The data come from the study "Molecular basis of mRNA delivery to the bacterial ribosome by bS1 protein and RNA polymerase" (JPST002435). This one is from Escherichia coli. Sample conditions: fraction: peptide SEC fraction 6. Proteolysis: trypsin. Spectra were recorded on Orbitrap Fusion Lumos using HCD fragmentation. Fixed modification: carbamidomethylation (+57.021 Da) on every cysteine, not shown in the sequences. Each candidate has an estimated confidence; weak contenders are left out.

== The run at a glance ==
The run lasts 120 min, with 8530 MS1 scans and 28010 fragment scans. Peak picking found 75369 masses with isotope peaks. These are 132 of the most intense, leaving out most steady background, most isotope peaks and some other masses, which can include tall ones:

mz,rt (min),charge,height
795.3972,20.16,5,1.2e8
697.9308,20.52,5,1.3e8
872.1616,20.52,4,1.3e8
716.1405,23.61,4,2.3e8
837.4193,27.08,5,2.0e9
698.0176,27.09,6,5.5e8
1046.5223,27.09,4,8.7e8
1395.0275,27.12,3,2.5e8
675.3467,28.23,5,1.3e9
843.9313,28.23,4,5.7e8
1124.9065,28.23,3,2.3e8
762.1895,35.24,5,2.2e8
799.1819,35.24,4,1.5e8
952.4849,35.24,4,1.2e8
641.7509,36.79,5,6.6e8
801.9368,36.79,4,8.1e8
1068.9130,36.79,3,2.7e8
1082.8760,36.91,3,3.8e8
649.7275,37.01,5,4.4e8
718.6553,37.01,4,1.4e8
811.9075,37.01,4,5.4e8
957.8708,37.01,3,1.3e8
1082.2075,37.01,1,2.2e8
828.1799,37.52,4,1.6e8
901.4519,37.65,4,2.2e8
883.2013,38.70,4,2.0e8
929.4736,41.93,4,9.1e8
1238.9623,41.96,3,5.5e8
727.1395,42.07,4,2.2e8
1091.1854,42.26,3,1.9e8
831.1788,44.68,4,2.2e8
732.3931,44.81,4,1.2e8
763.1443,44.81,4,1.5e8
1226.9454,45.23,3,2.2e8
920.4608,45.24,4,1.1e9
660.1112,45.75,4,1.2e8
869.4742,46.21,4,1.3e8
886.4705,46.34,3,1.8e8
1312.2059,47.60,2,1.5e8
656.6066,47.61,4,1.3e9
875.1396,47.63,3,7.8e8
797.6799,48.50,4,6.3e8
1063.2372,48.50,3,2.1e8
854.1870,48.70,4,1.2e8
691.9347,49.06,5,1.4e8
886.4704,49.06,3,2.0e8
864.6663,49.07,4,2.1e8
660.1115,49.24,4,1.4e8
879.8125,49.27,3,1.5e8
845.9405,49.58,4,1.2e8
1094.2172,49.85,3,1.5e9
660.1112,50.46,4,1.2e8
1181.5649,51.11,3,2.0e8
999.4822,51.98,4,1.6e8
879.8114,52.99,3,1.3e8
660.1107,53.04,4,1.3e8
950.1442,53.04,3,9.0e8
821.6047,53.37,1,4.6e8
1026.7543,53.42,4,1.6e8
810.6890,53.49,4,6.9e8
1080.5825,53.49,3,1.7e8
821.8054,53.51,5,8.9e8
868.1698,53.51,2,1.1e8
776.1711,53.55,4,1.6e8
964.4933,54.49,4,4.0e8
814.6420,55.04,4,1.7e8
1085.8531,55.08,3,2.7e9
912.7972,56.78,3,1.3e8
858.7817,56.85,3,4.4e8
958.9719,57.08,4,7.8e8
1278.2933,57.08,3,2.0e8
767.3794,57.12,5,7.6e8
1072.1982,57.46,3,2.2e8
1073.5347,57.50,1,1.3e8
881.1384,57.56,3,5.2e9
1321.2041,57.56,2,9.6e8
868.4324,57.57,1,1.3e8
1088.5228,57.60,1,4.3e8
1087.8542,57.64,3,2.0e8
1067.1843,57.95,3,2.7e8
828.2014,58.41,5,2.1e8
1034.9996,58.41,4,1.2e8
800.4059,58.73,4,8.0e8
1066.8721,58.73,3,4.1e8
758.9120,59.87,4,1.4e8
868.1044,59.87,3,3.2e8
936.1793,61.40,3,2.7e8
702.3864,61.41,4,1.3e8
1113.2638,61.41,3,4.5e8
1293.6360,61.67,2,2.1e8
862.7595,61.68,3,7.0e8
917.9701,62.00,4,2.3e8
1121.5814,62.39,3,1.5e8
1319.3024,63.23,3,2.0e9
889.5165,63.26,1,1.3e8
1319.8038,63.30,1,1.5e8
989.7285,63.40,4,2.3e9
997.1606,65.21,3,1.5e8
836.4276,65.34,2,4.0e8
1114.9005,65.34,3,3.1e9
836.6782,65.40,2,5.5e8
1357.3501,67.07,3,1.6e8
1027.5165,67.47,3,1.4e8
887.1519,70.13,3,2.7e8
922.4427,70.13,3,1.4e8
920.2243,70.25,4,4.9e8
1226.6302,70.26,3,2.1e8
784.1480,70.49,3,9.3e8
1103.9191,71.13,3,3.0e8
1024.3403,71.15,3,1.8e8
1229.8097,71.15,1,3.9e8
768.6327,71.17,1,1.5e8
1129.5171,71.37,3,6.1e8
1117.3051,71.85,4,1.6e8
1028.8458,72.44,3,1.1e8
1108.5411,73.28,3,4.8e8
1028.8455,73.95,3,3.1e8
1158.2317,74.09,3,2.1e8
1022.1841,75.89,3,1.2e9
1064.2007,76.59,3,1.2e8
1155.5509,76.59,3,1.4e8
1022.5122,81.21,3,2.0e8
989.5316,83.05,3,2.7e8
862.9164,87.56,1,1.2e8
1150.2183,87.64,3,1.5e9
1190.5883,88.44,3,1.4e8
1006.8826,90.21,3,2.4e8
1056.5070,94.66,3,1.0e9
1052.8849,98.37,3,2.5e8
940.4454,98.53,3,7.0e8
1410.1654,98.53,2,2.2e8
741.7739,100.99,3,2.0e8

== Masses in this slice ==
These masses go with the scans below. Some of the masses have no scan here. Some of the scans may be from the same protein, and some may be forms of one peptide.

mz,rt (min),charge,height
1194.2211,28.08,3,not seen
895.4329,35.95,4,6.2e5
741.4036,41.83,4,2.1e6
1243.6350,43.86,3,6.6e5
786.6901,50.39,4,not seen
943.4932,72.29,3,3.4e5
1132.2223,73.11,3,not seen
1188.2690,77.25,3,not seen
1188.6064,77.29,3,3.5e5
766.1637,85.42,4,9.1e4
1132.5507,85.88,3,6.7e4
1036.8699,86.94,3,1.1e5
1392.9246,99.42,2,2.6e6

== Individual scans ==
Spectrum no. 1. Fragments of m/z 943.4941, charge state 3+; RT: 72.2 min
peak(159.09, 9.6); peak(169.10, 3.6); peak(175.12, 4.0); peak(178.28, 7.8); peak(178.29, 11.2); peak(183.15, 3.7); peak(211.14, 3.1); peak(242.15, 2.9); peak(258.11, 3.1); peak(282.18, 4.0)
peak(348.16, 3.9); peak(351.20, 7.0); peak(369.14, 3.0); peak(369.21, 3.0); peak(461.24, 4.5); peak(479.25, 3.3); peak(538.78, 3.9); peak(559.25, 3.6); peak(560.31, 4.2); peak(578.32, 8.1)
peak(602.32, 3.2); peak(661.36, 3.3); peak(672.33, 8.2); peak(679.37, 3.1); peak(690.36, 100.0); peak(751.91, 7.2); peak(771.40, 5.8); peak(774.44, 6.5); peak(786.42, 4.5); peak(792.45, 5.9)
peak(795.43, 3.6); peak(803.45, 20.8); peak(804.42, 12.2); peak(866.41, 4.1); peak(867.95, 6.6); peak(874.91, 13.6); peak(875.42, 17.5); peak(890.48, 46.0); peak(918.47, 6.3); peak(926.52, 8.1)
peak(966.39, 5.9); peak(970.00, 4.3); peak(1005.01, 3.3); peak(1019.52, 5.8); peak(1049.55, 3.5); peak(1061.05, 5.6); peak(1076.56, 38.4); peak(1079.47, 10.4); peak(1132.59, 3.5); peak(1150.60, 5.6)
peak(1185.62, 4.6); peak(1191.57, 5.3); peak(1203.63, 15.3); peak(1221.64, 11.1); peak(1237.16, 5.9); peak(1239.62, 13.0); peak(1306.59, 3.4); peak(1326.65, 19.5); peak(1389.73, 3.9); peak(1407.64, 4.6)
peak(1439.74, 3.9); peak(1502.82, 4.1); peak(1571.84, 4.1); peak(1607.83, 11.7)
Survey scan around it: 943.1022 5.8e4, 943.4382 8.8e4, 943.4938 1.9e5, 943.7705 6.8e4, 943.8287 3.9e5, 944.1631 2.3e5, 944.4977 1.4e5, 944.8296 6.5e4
Ion assignments:
175.12  y1
690.36  y6
803.45  y7
890.48  y8
1076.56  y9
538.78  y9^2+
1239.62  y10
1326.65  y11
1439.74  y12
1607.83  y14
804.42  y14^2+
479.25  b4
578.32  b5
679.37  b6
792.45  b7
1049.55  b9
1150.60  b10
1221.64  b11
1389.73  b13
1502.82  b14
786.42  y7-NH3
348.16  b3-H2O
461.24  b4-H2O
560.31  b5-H2O
661.36  b6-H2O
774.44  b7-H2O
1132.59  b10-H2O
1203.63  b11-H2O
1571.84  b15-H2O
169.10  internal AP
183.15  internal LP-CO
211.14  internal LP
258.11  internal EQ
282.18  internal PAI
369.21  internal PAIS
159.09  immonium W
Hits:
1. YTTLVTIEQTAPAISYWSLPSMTVR [almost certain, 99%]
Source protein: Uncharacterized protein YqiB (yqiB, P0ADU9)

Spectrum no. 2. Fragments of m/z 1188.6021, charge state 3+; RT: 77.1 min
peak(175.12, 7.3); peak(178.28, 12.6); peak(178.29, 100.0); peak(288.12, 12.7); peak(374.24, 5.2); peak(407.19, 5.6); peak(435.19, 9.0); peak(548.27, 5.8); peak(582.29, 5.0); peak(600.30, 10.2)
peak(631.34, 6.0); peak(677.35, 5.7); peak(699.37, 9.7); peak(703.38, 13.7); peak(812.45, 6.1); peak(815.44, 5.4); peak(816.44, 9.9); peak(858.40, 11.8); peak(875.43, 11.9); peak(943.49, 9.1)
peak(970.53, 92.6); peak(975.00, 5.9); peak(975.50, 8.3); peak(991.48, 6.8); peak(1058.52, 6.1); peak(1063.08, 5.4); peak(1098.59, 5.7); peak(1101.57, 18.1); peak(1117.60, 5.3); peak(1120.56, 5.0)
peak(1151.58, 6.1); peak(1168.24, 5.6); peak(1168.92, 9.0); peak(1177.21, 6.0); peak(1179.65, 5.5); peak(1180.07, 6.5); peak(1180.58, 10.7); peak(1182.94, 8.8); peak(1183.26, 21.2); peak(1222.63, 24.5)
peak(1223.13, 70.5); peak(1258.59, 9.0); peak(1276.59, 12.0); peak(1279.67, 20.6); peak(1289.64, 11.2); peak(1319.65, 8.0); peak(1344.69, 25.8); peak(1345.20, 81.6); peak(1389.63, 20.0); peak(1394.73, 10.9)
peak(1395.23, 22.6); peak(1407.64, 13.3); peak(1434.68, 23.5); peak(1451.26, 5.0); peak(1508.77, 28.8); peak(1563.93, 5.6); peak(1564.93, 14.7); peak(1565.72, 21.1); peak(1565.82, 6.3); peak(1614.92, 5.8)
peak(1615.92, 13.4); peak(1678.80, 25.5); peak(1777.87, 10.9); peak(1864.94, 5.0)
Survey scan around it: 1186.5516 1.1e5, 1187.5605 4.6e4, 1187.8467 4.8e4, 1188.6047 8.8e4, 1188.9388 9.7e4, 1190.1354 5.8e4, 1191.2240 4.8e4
Ion assignments:
677.35  y7
1289.64  y12
1864.94  y17
1223.13  y23^2+
1279.67  y24^2+
1345.20  y25^2+
1394.73  y26^2+
1508.77  y28^2+
288.12  b3
435.19  b4
548.27  b5
875.43  b8
858.40  b8-NH3
407.19  a4
1182.94  parent-NH3^3+
1183.26  parent-NH3^3+ M+1
1395.23  y26^2+ M+1
Hits:
1. TADFINNVMIPDALAIGQFN(deam)KPWSEIGTGLSDK [more likely than not, 65%]
2. TADFINNVMIPDALAIGQ(deam)FNKPWSEIGTGLSDK [less likely, 20%]
Too few site-determining ions to place the modification firmly.
Source protein: Hydrogenase-1 large chain (hyaB, P0ACD8)

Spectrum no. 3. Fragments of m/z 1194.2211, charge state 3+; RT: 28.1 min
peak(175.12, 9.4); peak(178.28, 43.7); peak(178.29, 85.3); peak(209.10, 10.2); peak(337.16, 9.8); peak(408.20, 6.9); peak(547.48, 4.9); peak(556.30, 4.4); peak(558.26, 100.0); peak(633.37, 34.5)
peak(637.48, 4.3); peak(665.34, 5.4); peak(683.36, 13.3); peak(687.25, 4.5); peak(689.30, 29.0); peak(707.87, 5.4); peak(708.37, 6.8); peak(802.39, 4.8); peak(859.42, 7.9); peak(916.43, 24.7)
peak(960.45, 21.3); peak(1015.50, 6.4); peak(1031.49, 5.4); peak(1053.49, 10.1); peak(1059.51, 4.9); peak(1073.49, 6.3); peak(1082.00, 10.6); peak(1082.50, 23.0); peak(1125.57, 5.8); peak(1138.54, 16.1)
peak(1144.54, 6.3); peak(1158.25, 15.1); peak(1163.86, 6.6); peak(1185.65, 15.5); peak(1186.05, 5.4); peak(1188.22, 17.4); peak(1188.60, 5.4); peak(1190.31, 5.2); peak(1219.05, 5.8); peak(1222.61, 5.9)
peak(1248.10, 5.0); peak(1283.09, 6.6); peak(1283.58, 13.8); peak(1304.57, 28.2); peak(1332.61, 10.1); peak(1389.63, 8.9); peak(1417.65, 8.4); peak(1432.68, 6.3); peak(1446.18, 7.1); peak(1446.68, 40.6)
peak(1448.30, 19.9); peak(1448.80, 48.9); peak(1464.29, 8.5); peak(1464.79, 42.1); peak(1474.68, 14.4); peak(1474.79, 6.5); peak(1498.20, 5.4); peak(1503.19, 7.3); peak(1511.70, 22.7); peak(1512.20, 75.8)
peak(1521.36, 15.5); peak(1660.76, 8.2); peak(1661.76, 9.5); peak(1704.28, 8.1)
Ion assignments:
175.12  y1
558.26  y5
689.30  y6
802.39  y7
916.43  y8
1015.50  y9
1144.54  y10
1304.57  y11
1417.65  y12
1474.68  y13
1660.76  y14
209.10  b2
337.16  b3
408.20  b4
1059.51  b9
707.87  b12^2+
859.42  b15^2+
960.45  b17^2+
1053.49  b18^2+
1082.00  b19^2+
1138.54  b20^2+
1283.09  b22^2+
1332.61  b23^2+
1389.63  b24^2+
1446.18  b25^2+
1511.70  b26^2+
1073.49  b19-NH3^2+
1503.19  b26-NH3^2+
1188.22  parent-NH3^3+
708.37  b12^2+ M+1
1082.50  b19^2+ M+1
1283.58  b22^2+ M+1
1446.68  b25^2+ M+1
1512.20  b26^2+ M+1
1661.76  y14 M+1
Hits:
1. AHQALYTHHLLESTDSDWGICEVNLMPGNDR isolated at M+1 [almost certain, 99%]
Source protein: D-mannonate oxidoreductase (uxuB, P39160)

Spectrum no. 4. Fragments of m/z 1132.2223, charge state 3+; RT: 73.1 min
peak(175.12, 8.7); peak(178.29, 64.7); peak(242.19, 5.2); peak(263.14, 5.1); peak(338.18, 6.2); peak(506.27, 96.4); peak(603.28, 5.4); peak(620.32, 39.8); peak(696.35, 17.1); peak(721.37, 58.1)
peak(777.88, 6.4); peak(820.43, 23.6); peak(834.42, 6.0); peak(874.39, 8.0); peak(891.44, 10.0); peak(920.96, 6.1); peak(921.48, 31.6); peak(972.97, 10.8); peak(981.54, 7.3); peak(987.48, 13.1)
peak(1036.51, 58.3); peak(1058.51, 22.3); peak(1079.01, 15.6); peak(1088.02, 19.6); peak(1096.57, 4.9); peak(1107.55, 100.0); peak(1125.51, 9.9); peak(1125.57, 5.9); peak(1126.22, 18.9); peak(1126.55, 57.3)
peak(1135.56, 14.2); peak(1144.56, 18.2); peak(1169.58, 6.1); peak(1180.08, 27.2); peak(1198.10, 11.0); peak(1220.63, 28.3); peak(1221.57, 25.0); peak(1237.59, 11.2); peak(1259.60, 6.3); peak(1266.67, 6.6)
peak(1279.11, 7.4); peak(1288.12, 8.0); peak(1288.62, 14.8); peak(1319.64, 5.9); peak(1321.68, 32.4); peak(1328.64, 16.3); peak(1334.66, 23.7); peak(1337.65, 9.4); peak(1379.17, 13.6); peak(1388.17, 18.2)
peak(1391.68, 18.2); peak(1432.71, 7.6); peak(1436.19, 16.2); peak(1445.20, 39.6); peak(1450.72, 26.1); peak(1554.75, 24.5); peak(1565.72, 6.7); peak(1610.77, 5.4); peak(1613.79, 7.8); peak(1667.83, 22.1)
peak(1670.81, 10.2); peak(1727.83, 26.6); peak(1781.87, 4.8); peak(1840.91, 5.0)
Ion assignments:
175.12  y1
338.18  y2
506.27  y4
620.32  y5
721.37  y6
820.43  y7
921.48  y8
1036.51  y9
1107.55  y10
1220.63  y11
1321.68  y12
1450.72  y13
1613.79  y14
1670.81  y15
1727.83  y16
1840.91  y17
920.96  y17^2+
874.39  b8
987.48  b9
1058.51  b10
1221.57  b11
1334.66  b12
1391.68  b13
696.35  b13^2+
1554.75  b14
777.88  b14^2+
1667.83  b15
834.42  b15^2+
1781.87  b17
891.44  b17^2+
972.97  b18^2+
1088.02  b20^2+
1144.56  b21^2+
1180.08  b22^2+
1237.59  b23^2+
1288.12  b24^2+
1337.65  b25^2+
1388.17  b26^2+
1445.20  b27^2+
1610.77  b30^2+
1432.71  y13-H2O
1079.01  b20-H2O^2+
1135.56  b21-H2O^2+
1279.11  b24-H2O^2+
1328.64  b25-H2O^2+
1379.17  b26-H2O^2+
1436.19  b27-H2O^2+
1126.22  parent-H2O^3+
1126.55  parent-NH3^3+
1288.62  b24^2+ M+1
Hits:
1. MLNGSHSFLAYLGYLGGYETIADTVTNPAYR [almost certain, 99%]
Source protein: D-mannonate oxidoreductase (uxuB, P39160)

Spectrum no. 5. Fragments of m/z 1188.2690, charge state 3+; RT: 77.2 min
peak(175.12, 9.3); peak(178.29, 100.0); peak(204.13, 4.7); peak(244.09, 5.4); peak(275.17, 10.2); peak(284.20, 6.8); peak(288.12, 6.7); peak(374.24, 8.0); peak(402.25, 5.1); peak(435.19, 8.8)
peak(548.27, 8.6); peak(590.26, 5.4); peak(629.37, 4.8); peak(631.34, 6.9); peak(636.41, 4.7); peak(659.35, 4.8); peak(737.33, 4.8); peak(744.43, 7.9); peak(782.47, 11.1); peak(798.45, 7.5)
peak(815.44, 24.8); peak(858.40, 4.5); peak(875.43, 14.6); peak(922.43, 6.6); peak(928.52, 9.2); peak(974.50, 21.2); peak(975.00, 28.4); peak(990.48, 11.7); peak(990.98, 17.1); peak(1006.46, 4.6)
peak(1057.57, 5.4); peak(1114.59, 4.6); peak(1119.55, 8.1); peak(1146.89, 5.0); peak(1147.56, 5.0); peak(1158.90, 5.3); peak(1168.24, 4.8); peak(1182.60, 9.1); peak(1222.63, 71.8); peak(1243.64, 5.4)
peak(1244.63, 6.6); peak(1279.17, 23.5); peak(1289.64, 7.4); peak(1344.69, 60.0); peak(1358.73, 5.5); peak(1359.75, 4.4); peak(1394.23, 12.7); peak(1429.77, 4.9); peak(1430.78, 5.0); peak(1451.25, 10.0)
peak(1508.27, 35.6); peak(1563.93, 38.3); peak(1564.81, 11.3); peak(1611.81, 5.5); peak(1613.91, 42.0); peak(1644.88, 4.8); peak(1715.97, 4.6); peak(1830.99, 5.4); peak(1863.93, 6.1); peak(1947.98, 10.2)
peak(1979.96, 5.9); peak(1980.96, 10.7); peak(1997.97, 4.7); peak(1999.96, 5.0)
Ion assignments:
1289.64  y12
1863.93  y17
1222.63  y23^2+
1344.69  y25^2+
1394.23  y26^2+
1451.25  y27^2+
1508.27  y28^2+
1564.81  y29^2+
288.12  b3
435.19  b4
548.27  b5
875.43  b8
1119.55  b10
858.40  b8-NH3
1182.60  parent-NH3^3+
Hits:
1. TADFINNVMIPDALAIGQFNKPWSEIGTGLSDK [highly likely, 90%]
Source protein: Hydrogenase-1 large chain (hyaB, P0ACD8)

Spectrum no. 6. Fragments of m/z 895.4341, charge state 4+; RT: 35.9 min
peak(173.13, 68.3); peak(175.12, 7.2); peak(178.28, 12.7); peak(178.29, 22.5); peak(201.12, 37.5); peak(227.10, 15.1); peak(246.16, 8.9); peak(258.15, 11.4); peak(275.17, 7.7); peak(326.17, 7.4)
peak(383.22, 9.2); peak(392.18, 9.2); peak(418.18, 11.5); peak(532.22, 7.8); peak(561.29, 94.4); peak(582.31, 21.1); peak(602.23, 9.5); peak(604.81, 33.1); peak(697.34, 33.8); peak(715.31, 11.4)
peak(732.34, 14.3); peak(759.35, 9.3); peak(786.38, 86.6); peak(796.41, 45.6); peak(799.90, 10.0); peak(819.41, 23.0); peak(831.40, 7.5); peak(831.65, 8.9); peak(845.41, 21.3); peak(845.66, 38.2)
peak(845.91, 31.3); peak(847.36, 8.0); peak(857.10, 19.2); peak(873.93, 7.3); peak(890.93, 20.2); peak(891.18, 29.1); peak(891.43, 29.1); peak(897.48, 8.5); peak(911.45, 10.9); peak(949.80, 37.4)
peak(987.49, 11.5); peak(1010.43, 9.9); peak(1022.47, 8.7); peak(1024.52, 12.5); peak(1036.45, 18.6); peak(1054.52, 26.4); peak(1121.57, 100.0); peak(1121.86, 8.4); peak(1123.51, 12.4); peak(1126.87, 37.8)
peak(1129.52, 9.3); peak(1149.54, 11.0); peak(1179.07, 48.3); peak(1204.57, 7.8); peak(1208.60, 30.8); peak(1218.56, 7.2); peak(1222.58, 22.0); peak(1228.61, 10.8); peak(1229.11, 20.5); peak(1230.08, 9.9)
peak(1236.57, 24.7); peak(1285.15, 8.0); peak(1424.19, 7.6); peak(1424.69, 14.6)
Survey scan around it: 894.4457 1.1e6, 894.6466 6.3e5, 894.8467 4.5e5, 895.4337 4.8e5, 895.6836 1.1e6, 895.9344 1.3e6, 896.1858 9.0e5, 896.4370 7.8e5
Ion assignments:
175.12  y1
246.16  y2
383.22  y3
582.31  y5
697.34  y6
796.41  y7
1024.52  y9
1121.57  y10
561.29  y10^2+
1208.60  y11
604.81  y11^2+
799.90  y15^2+
1179.07  y21^2+
786.38  y21^3+
1228.61  y22^2+
819.41  y22^3+
1285.15  y23^2+
857.10  y23^3+
911.45  y24^3+
1424.19  y25^2+
949.80  y25^3+
987.49  y26^3+
1054.52  y28^3+
1126.87  y30^3+
845.41  y30^4+
201.12  b2
258.15  b3
418.18  b4
732.34  b7
847.36  b8
1010.43  b9
1123.51  b10
1222.58  b11
1129.52  b20^2+
602.23  b6-NH3
715.31  b7-NH3
1204.57  b11-H2O
173.13  a2
890.93  parent-H2O^4+
891.18  parent-NH3^4+
227.10  internal PE
326.17  internal PEV
392.18  internal IDY
759.35  internal PNRFED
845.66  y30^4+ M+1
845.91  y30^4+ M+2
891.43  parent-NH3^4+ M+1
1229.11  y22^2+ M+1
1424.69  y25^2+ M+1
Hits:
1. SLGCSNIDYLVPNRFEDGYGLSPEVVDQAHAR [almost certain, 99%]
Source protein: Single-stranded-DNA-specific exonuclease RecJ (recJ, P21893)

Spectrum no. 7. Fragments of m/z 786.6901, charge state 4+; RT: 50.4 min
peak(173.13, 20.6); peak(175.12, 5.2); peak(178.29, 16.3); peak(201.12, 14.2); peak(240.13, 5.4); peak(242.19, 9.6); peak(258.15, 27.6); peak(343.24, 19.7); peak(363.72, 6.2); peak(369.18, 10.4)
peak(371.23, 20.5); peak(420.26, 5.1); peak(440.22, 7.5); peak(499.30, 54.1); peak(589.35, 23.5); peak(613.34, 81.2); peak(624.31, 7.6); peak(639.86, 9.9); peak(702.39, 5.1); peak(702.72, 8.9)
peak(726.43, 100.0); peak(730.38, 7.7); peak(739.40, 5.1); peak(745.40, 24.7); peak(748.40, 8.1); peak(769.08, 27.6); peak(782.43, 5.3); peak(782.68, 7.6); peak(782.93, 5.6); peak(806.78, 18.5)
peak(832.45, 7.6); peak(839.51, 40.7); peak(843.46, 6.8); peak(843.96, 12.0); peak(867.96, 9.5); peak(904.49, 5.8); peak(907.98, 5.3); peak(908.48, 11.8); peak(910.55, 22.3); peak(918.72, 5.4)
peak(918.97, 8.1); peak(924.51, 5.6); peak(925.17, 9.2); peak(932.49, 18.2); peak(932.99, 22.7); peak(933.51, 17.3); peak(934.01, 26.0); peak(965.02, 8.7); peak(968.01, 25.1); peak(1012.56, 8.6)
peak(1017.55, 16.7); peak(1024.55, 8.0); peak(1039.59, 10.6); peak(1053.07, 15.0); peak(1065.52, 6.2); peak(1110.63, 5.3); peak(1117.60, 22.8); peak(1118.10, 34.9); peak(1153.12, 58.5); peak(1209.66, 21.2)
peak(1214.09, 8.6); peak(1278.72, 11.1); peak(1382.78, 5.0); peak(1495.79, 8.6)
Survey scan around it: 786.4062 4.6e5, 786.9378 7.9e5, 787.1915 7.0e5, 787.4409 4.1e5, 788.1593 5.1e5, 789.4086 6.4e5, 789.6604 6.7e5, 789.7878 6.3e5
Ion assignments:
175.12  y1
499.30  y4
613.34  y5
726.43  y6
363.72  y6^2+
839.51  y7
420.26  y7^2+
910.55  y8
1039.59  y9
1110.63  y10
1278.72  y12
639.86  y12^2+
925.17  y26^3+
201.12  b2
258.15  b3
371.23  b4
1382.78  b13
933.51  b18^2+
1017.55  b20^2+
1053.07  b21^2+
702.39  b21^3+
1117.60  b22^2+
745.40  b22^3+
1153.12  b23^2+
769.08  b23^3+
1209.66  b24^2+
806.78  b24^3+
240.13  b3-H2O
867.96  b17-H2O^2+
924.51  b18-H2O^2+
173.13  a2
343.24  a4
782.43  parent-NH3^4+
369.18  internal PAAE
440.22  internal PAAEA
702.72  b21^3+ M+1
782.68  parent-NH3^4+ M+1
782.93  parent-NH3^4+ M+2
934.01  b18^2+ M+1
1118.10  b22^2+ M+1
Hits:
1. SLGIPVIVTDHHLPGDTLPAAEAIINPNLR [highly likely, 90%]
Source protein: Single-stranded-DNA-specific exonuclease RecJ (recJ, P21893)

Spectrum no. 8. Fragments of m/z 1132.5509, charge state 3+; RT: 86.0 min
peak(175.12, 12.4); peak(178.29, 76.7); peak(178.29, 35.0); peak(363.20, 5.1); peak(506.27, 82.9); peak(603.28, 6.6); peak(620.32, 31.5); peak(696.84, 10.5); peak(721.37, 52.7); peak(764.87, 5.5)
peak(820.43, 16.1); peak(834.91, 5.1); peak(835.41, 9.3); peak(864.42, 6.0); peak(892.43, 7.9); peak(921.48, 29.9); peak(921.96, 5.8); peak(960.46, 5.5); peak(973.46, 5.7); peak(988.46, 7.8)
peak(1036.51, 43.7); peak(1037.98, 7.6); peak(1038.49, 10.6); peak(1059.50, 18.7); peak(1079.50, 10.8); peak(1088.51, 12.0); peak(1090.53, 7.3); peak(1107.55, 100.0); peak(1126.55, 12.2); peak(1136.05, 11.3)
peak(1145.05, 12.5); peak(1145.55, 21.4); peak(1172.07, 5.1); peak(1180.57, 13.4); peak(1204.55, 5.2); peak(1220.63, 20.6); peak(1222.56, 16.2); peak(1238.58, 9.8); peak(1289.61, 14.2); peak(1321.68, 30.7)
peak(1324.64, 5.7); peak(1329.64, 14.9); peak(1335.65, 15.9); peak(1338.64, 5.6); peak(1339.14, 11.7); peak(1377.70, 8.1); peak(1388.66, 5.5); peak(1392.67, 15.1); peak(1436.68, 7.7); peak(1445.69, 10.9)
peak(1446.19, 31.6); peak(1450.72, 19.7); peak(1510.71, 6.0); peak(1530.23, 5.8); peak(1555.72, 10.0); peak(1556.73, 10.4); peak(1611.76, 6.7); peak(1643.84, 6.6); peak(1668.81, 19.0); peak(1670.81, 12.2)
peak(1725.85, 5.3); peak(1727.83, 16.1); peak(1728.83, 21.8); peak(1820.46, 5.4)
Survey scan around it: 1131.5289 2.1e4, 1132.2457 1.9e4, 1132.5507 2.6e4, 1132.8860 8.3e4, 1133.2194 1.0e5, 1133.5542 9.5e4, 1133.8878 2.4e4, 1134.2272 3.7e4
Compared with scan 4, this peptide measures about 0.99 Da heavier. Shared peaks include that scan's y8, y9, y10, y11, y12, y13, y15 and y16. Shifted by that mass: that scan's b9 to 988.46, b10 to 1059.50, b11 to 1222.56, b12 to 1335.65, b13 to 1392.67.
Ion assignments:
175.12  y1
506.27  y4
620.32  y5
721.37  y6
820.43  y7
921.48  y8
1036.51  y9
1107.55  y10
1220.63  y11
1321.68  y12
1450.72  y13
1670.81  y15
1727.83  y16
864.42  y16^2+
988.46  b9
1059.50  b10
1222.56  b11
1335.65  b12
1392.67  b13
696.84  b13^2+
1555.72  b14
1668.81  b15
834.91  b15^2+
1725.85  b16
973.46  b18^2+
1037.98  b19^2+
1088.51  b20^2+
1145.05  b21^2+
1180.57  b22^2+
1388.66  b26^2+
1445.69  b27^2+
1204.55  b11-H2O
1079.50  b20-H2O^2+
1136.05  b21-H2O^2+
1329.64  b25-NH3^2+
1436.68  b27-H2O^2+
960.46  a9
1126.55  parent-H2O^3+
835.41  b15^2+ M+1
1038.49  b19^2+ M+1
1145.55  b21^2+ M+1
1446.19  b27^2+ M+1
1556.73  b14 M+1
1728.83  y16 M+1
Hits:
1. MLN(deam)GSHSFLAYLGYLGGYETIADTVTNPAYR [highly likely, 85%]
Source protein: D-mannonate oxidoreductase (uxuB, P39160)

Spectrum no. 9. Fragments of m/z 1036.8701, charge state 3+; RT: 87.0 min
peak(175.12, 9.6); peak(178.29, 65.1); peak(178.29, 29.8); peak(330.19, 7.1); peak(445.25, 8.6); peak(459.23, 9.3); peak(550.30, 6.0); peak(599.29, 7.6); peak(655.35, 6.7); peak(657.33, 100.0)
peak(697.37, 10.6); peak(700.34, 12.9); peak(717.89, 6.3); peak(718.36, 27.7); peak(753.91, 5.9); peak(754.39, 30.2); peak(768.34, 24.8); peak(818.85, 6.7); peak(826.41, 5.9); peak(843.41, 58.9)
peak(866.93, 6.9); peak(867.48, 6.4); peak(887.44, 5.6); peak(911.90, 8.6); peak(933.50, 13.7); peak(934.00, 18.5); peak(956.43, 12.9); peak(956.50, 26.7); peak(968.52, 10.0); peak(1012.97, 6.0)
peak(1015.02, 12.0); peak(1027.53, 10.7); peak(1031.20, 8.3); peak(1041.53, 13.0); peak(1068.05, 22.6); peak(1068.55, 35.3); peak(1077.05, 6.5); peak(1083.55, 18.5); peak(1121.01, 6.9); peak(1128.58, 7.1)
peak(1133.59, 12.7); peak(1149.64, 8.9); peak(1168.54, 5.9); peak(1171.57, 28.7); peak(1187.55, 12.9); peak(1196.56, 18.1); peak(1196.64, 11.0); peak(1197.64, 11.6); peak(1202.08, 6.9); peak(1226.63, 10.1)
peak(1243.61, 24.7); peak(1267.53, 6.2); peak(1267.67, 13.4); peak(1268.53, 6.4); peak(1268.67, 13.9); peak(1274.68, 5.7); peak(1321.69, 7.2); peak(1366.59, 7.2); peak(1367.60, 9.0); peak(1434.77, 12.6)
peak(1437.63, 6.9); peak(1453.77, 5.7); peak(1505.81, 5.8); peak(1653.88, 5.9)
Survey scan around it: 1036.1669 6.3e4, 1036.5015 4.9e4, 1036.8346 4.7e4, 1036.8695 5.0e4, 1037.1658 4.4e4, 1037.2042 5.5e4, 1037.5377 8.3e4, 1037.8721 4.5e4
Ion assignments:
175.12  y1
445.25  y4
657.33  y6
843.41  y7
956.50  y8
1027.53  y9
1128.58  y10
1243.61  y11
330.19  b3
459.23  b4
655.35  b6
826.41  b9
1149.64  b12
1321.69  b14
1434.77  b15
1505.81  b16
1031.20  parent-NH3^3+
Hits:
1. VMVEPVGGGPLLDGIAFNVDTALWPDNGVR [almost certain, 99%]
Source protein: Single-stranded-DNA-specific exonuclease RecJ (recJ, P21893)

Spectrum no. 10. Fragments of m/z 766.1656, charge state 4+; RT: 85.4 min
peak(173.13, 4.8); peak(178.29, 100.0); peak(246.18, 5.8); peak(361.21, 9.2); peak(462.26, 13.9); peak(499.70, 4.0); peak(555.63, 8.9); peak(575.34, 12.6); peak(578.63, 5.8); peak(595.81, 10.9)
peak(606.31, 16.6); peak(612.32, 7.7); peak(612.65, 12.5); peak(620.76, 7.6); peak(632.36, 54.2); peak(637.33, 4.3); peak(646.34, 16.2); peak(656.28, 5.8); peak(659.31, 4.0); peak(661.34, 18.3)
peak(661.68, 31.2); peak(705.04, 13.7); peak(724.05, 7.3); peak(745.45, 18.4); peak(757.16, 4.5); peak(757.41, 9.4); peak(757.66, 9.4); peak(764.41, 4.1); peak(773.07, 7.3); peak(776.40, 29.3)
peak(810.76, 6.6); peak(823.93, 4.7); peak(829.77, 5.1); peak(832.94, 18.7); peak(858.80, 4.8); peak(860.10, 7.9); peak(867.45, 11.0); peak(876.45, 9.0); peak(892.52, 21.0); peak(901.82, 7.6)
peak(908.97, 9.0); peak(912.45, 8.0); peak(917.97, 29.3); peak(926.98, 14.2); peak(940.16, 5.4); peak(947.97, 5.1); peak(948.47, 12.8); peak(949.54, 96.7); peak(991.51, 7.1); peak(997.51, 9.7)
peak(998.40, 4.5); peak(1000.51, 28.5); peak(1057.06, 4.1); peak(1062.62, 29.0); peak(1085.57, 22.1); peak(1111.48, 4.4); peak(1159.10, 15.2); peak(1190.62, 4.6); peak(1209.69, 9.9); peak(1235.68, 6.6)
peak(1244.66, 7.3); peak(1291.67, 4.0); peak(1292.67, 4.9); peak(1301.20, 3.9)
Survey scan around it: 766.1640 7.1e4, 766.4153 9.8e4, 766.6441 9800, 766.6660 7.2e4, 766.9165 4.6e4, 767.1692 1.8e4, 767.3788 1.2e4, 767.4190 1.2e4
Ion assignments:
246.18  y2
361.21  y3
462.26  y4
575.34  y5
632.36  y6
745.45  y7
892.52  y8
949.54  y9
1062.62  y10
1209.69  y11
1190.62  b12
595.81  b12^2+
1291.67  b13
646.34  b13^2+
776.40  b15^2+
832.94  b16^2+
555.63  b16^3+
876.45  b17^2+
926.98  b18^2+
1000.51  b19^2+
1057.06  b20^2+
705.04  b20^3+
1085.57  b21^2+
724.05  b21^3+
1159.10  b22^2+
773.07  b22^3+
810.76  b23^3+
829.77  b24^3+
637.33  b13-H2O^2+
823.93  b16-H2O^2+
917.97  b18-H2O^2+
991.51  b19-H2O^2+
1292.67  b13 M+1
Hits:
1. GGIHKDGPTDLVTPYLSTFLGFIGITDVK [almost certain, 99%]
Source protein: FMN-dependent NADH:quinone oxidoreductase (azoR, P41407)

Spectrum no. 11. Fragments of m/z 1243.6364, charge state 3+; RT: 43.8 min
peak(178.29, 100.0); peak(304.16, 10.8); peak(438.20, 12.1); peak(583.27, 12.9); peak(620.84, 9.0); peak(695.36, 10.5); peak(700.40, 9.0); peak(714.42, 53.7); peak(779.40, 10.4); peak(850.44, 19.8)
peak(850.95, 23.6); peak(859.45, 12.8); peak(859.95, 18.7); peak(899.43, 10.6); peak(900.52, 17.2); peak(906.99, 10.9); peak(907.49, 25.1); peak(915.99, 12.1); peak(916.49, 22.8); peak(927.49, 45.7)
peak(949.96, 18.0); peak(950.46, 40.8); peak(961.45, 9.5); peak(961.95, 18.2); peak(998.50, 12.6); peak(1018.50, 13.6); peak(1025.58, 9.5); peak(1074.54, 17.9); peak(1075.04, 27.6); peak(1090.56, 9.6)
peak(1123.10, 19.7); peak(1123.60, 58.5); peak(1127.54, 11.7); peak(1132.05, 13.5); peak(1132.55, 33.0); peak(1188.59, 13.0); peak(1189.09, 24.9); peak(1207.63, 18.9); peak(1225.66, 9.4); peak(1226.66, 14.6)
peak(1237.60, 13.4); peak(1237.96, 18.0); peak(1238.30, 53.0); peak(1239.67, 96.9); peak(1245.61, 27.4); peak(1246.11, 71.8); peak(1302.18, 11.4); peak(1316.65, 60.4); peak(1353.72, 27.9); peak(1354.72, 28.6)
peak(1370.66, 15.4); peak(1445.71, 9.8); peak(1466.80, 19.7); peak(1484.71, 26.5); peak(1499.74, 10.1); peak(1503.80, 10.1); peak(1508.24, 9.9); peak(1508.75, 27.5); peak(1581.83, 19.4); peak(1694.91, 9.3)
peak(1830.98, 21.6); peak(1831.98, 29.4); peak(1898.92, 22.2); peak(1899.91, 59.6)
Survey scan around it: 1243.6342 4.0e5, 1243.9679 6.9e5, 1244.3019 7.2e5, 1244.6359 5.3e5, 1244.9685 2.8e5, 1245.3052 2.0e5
Ion assignments:
304.16  y2
927.49  y8
1090.56  y9
1316.65  y11
1898.92  y16
949.96  y16^2+
1025.58  b12
1226.66  b14
695.36  b15^2+
859.45  b18^2+
1830.98  b19
915.99  b19^2+
1508.24  y27-NH3^2+
850.44  b18-H2O^2+
850.95  b18-NH3^2+
906.99  b19-H2O^2+
1237.96  parent-NH3^3+
583.27  internal PVEEQ
859.95  b18^2+ M+1
916.49  b19^2+ M+1
1238.30  parent-NH3^3+ M+1
1508.75  y27-NH3^2+ M+1
1831.98  b19 M+1
Hits:
1. KGGVNVAAGTGISNYINTIPVEEQPEYPGNLELER [highly likely, 90%]
Source protein: Pyruvate dehydrogenase E1 component (aceE, P0AFG9)

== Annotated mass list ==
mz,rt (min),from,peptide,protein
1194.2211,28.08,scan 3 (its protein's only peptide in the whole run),AHQALYTHHLLESTDSDWGICEVNLMPGNDR isolated at M+1,uxuB (rests on one peptide)
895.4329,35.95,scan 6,SLGCSNIDYLVPNRFEDGYGLSPEVVDQAHAR,recJ
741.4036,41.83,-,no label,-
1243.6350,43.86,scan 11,KGGVNVAAGTGISNYINTIPVEEQPEYPGNLELER,aceE
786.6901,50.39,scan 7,SLGIPVIVTDHHLPGDTLPAAEAIINPNLR,recJ
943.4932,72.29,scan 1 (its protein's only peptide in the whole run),YTTLVTIEQTAPAISYWSLPSMTVR,yqiB (rests on one peptide)
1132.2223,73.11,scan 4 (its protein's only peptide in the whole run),MLNGSHSFLAYLGYLGGYETIADTVTNPAYR,uxuB (rests on one peptide)
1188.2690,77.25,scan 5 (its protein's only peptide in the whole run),TADFINNVMIPDALAIGQFNKPWSEIGTGLSDK,hyaB (rests on one peptide)
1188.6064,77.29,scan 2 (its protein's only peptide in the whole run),TADFINNVMIPDALAIGQFN(deam)KPWSEIGTGLSDK (site uncertain),hyaB (rests on one peptide)
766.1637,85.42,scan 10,GGIHKDGPTDLVTPYLSTFLGFIGITDVK,azoR
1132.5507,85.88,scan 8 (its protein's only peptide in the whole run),MLN(deam)GSHSFLAYLGYLGGYETIADTVTNPAYR,uxuB (rests on one peptide)
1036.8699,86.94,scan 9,VMVEPVGGGPLLDGIAFNVDTALWPDNGVR,recJ
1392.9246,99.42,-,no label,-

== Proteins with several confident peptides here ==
- Scans 3, 4 and 8: 2 peptides of D-mannonate oxidoreductase (uxuB, P39160). These scans cover residues 36-66 and 294-324 of its 486 residues.
- Scans 6, 7 and 9: 3 peptides of Single-stranded-DNA-specific exonuclease RecJ (recJ, P21893). These scans cover residues 97-128, 151-180 and 519-548 of its 577 residues.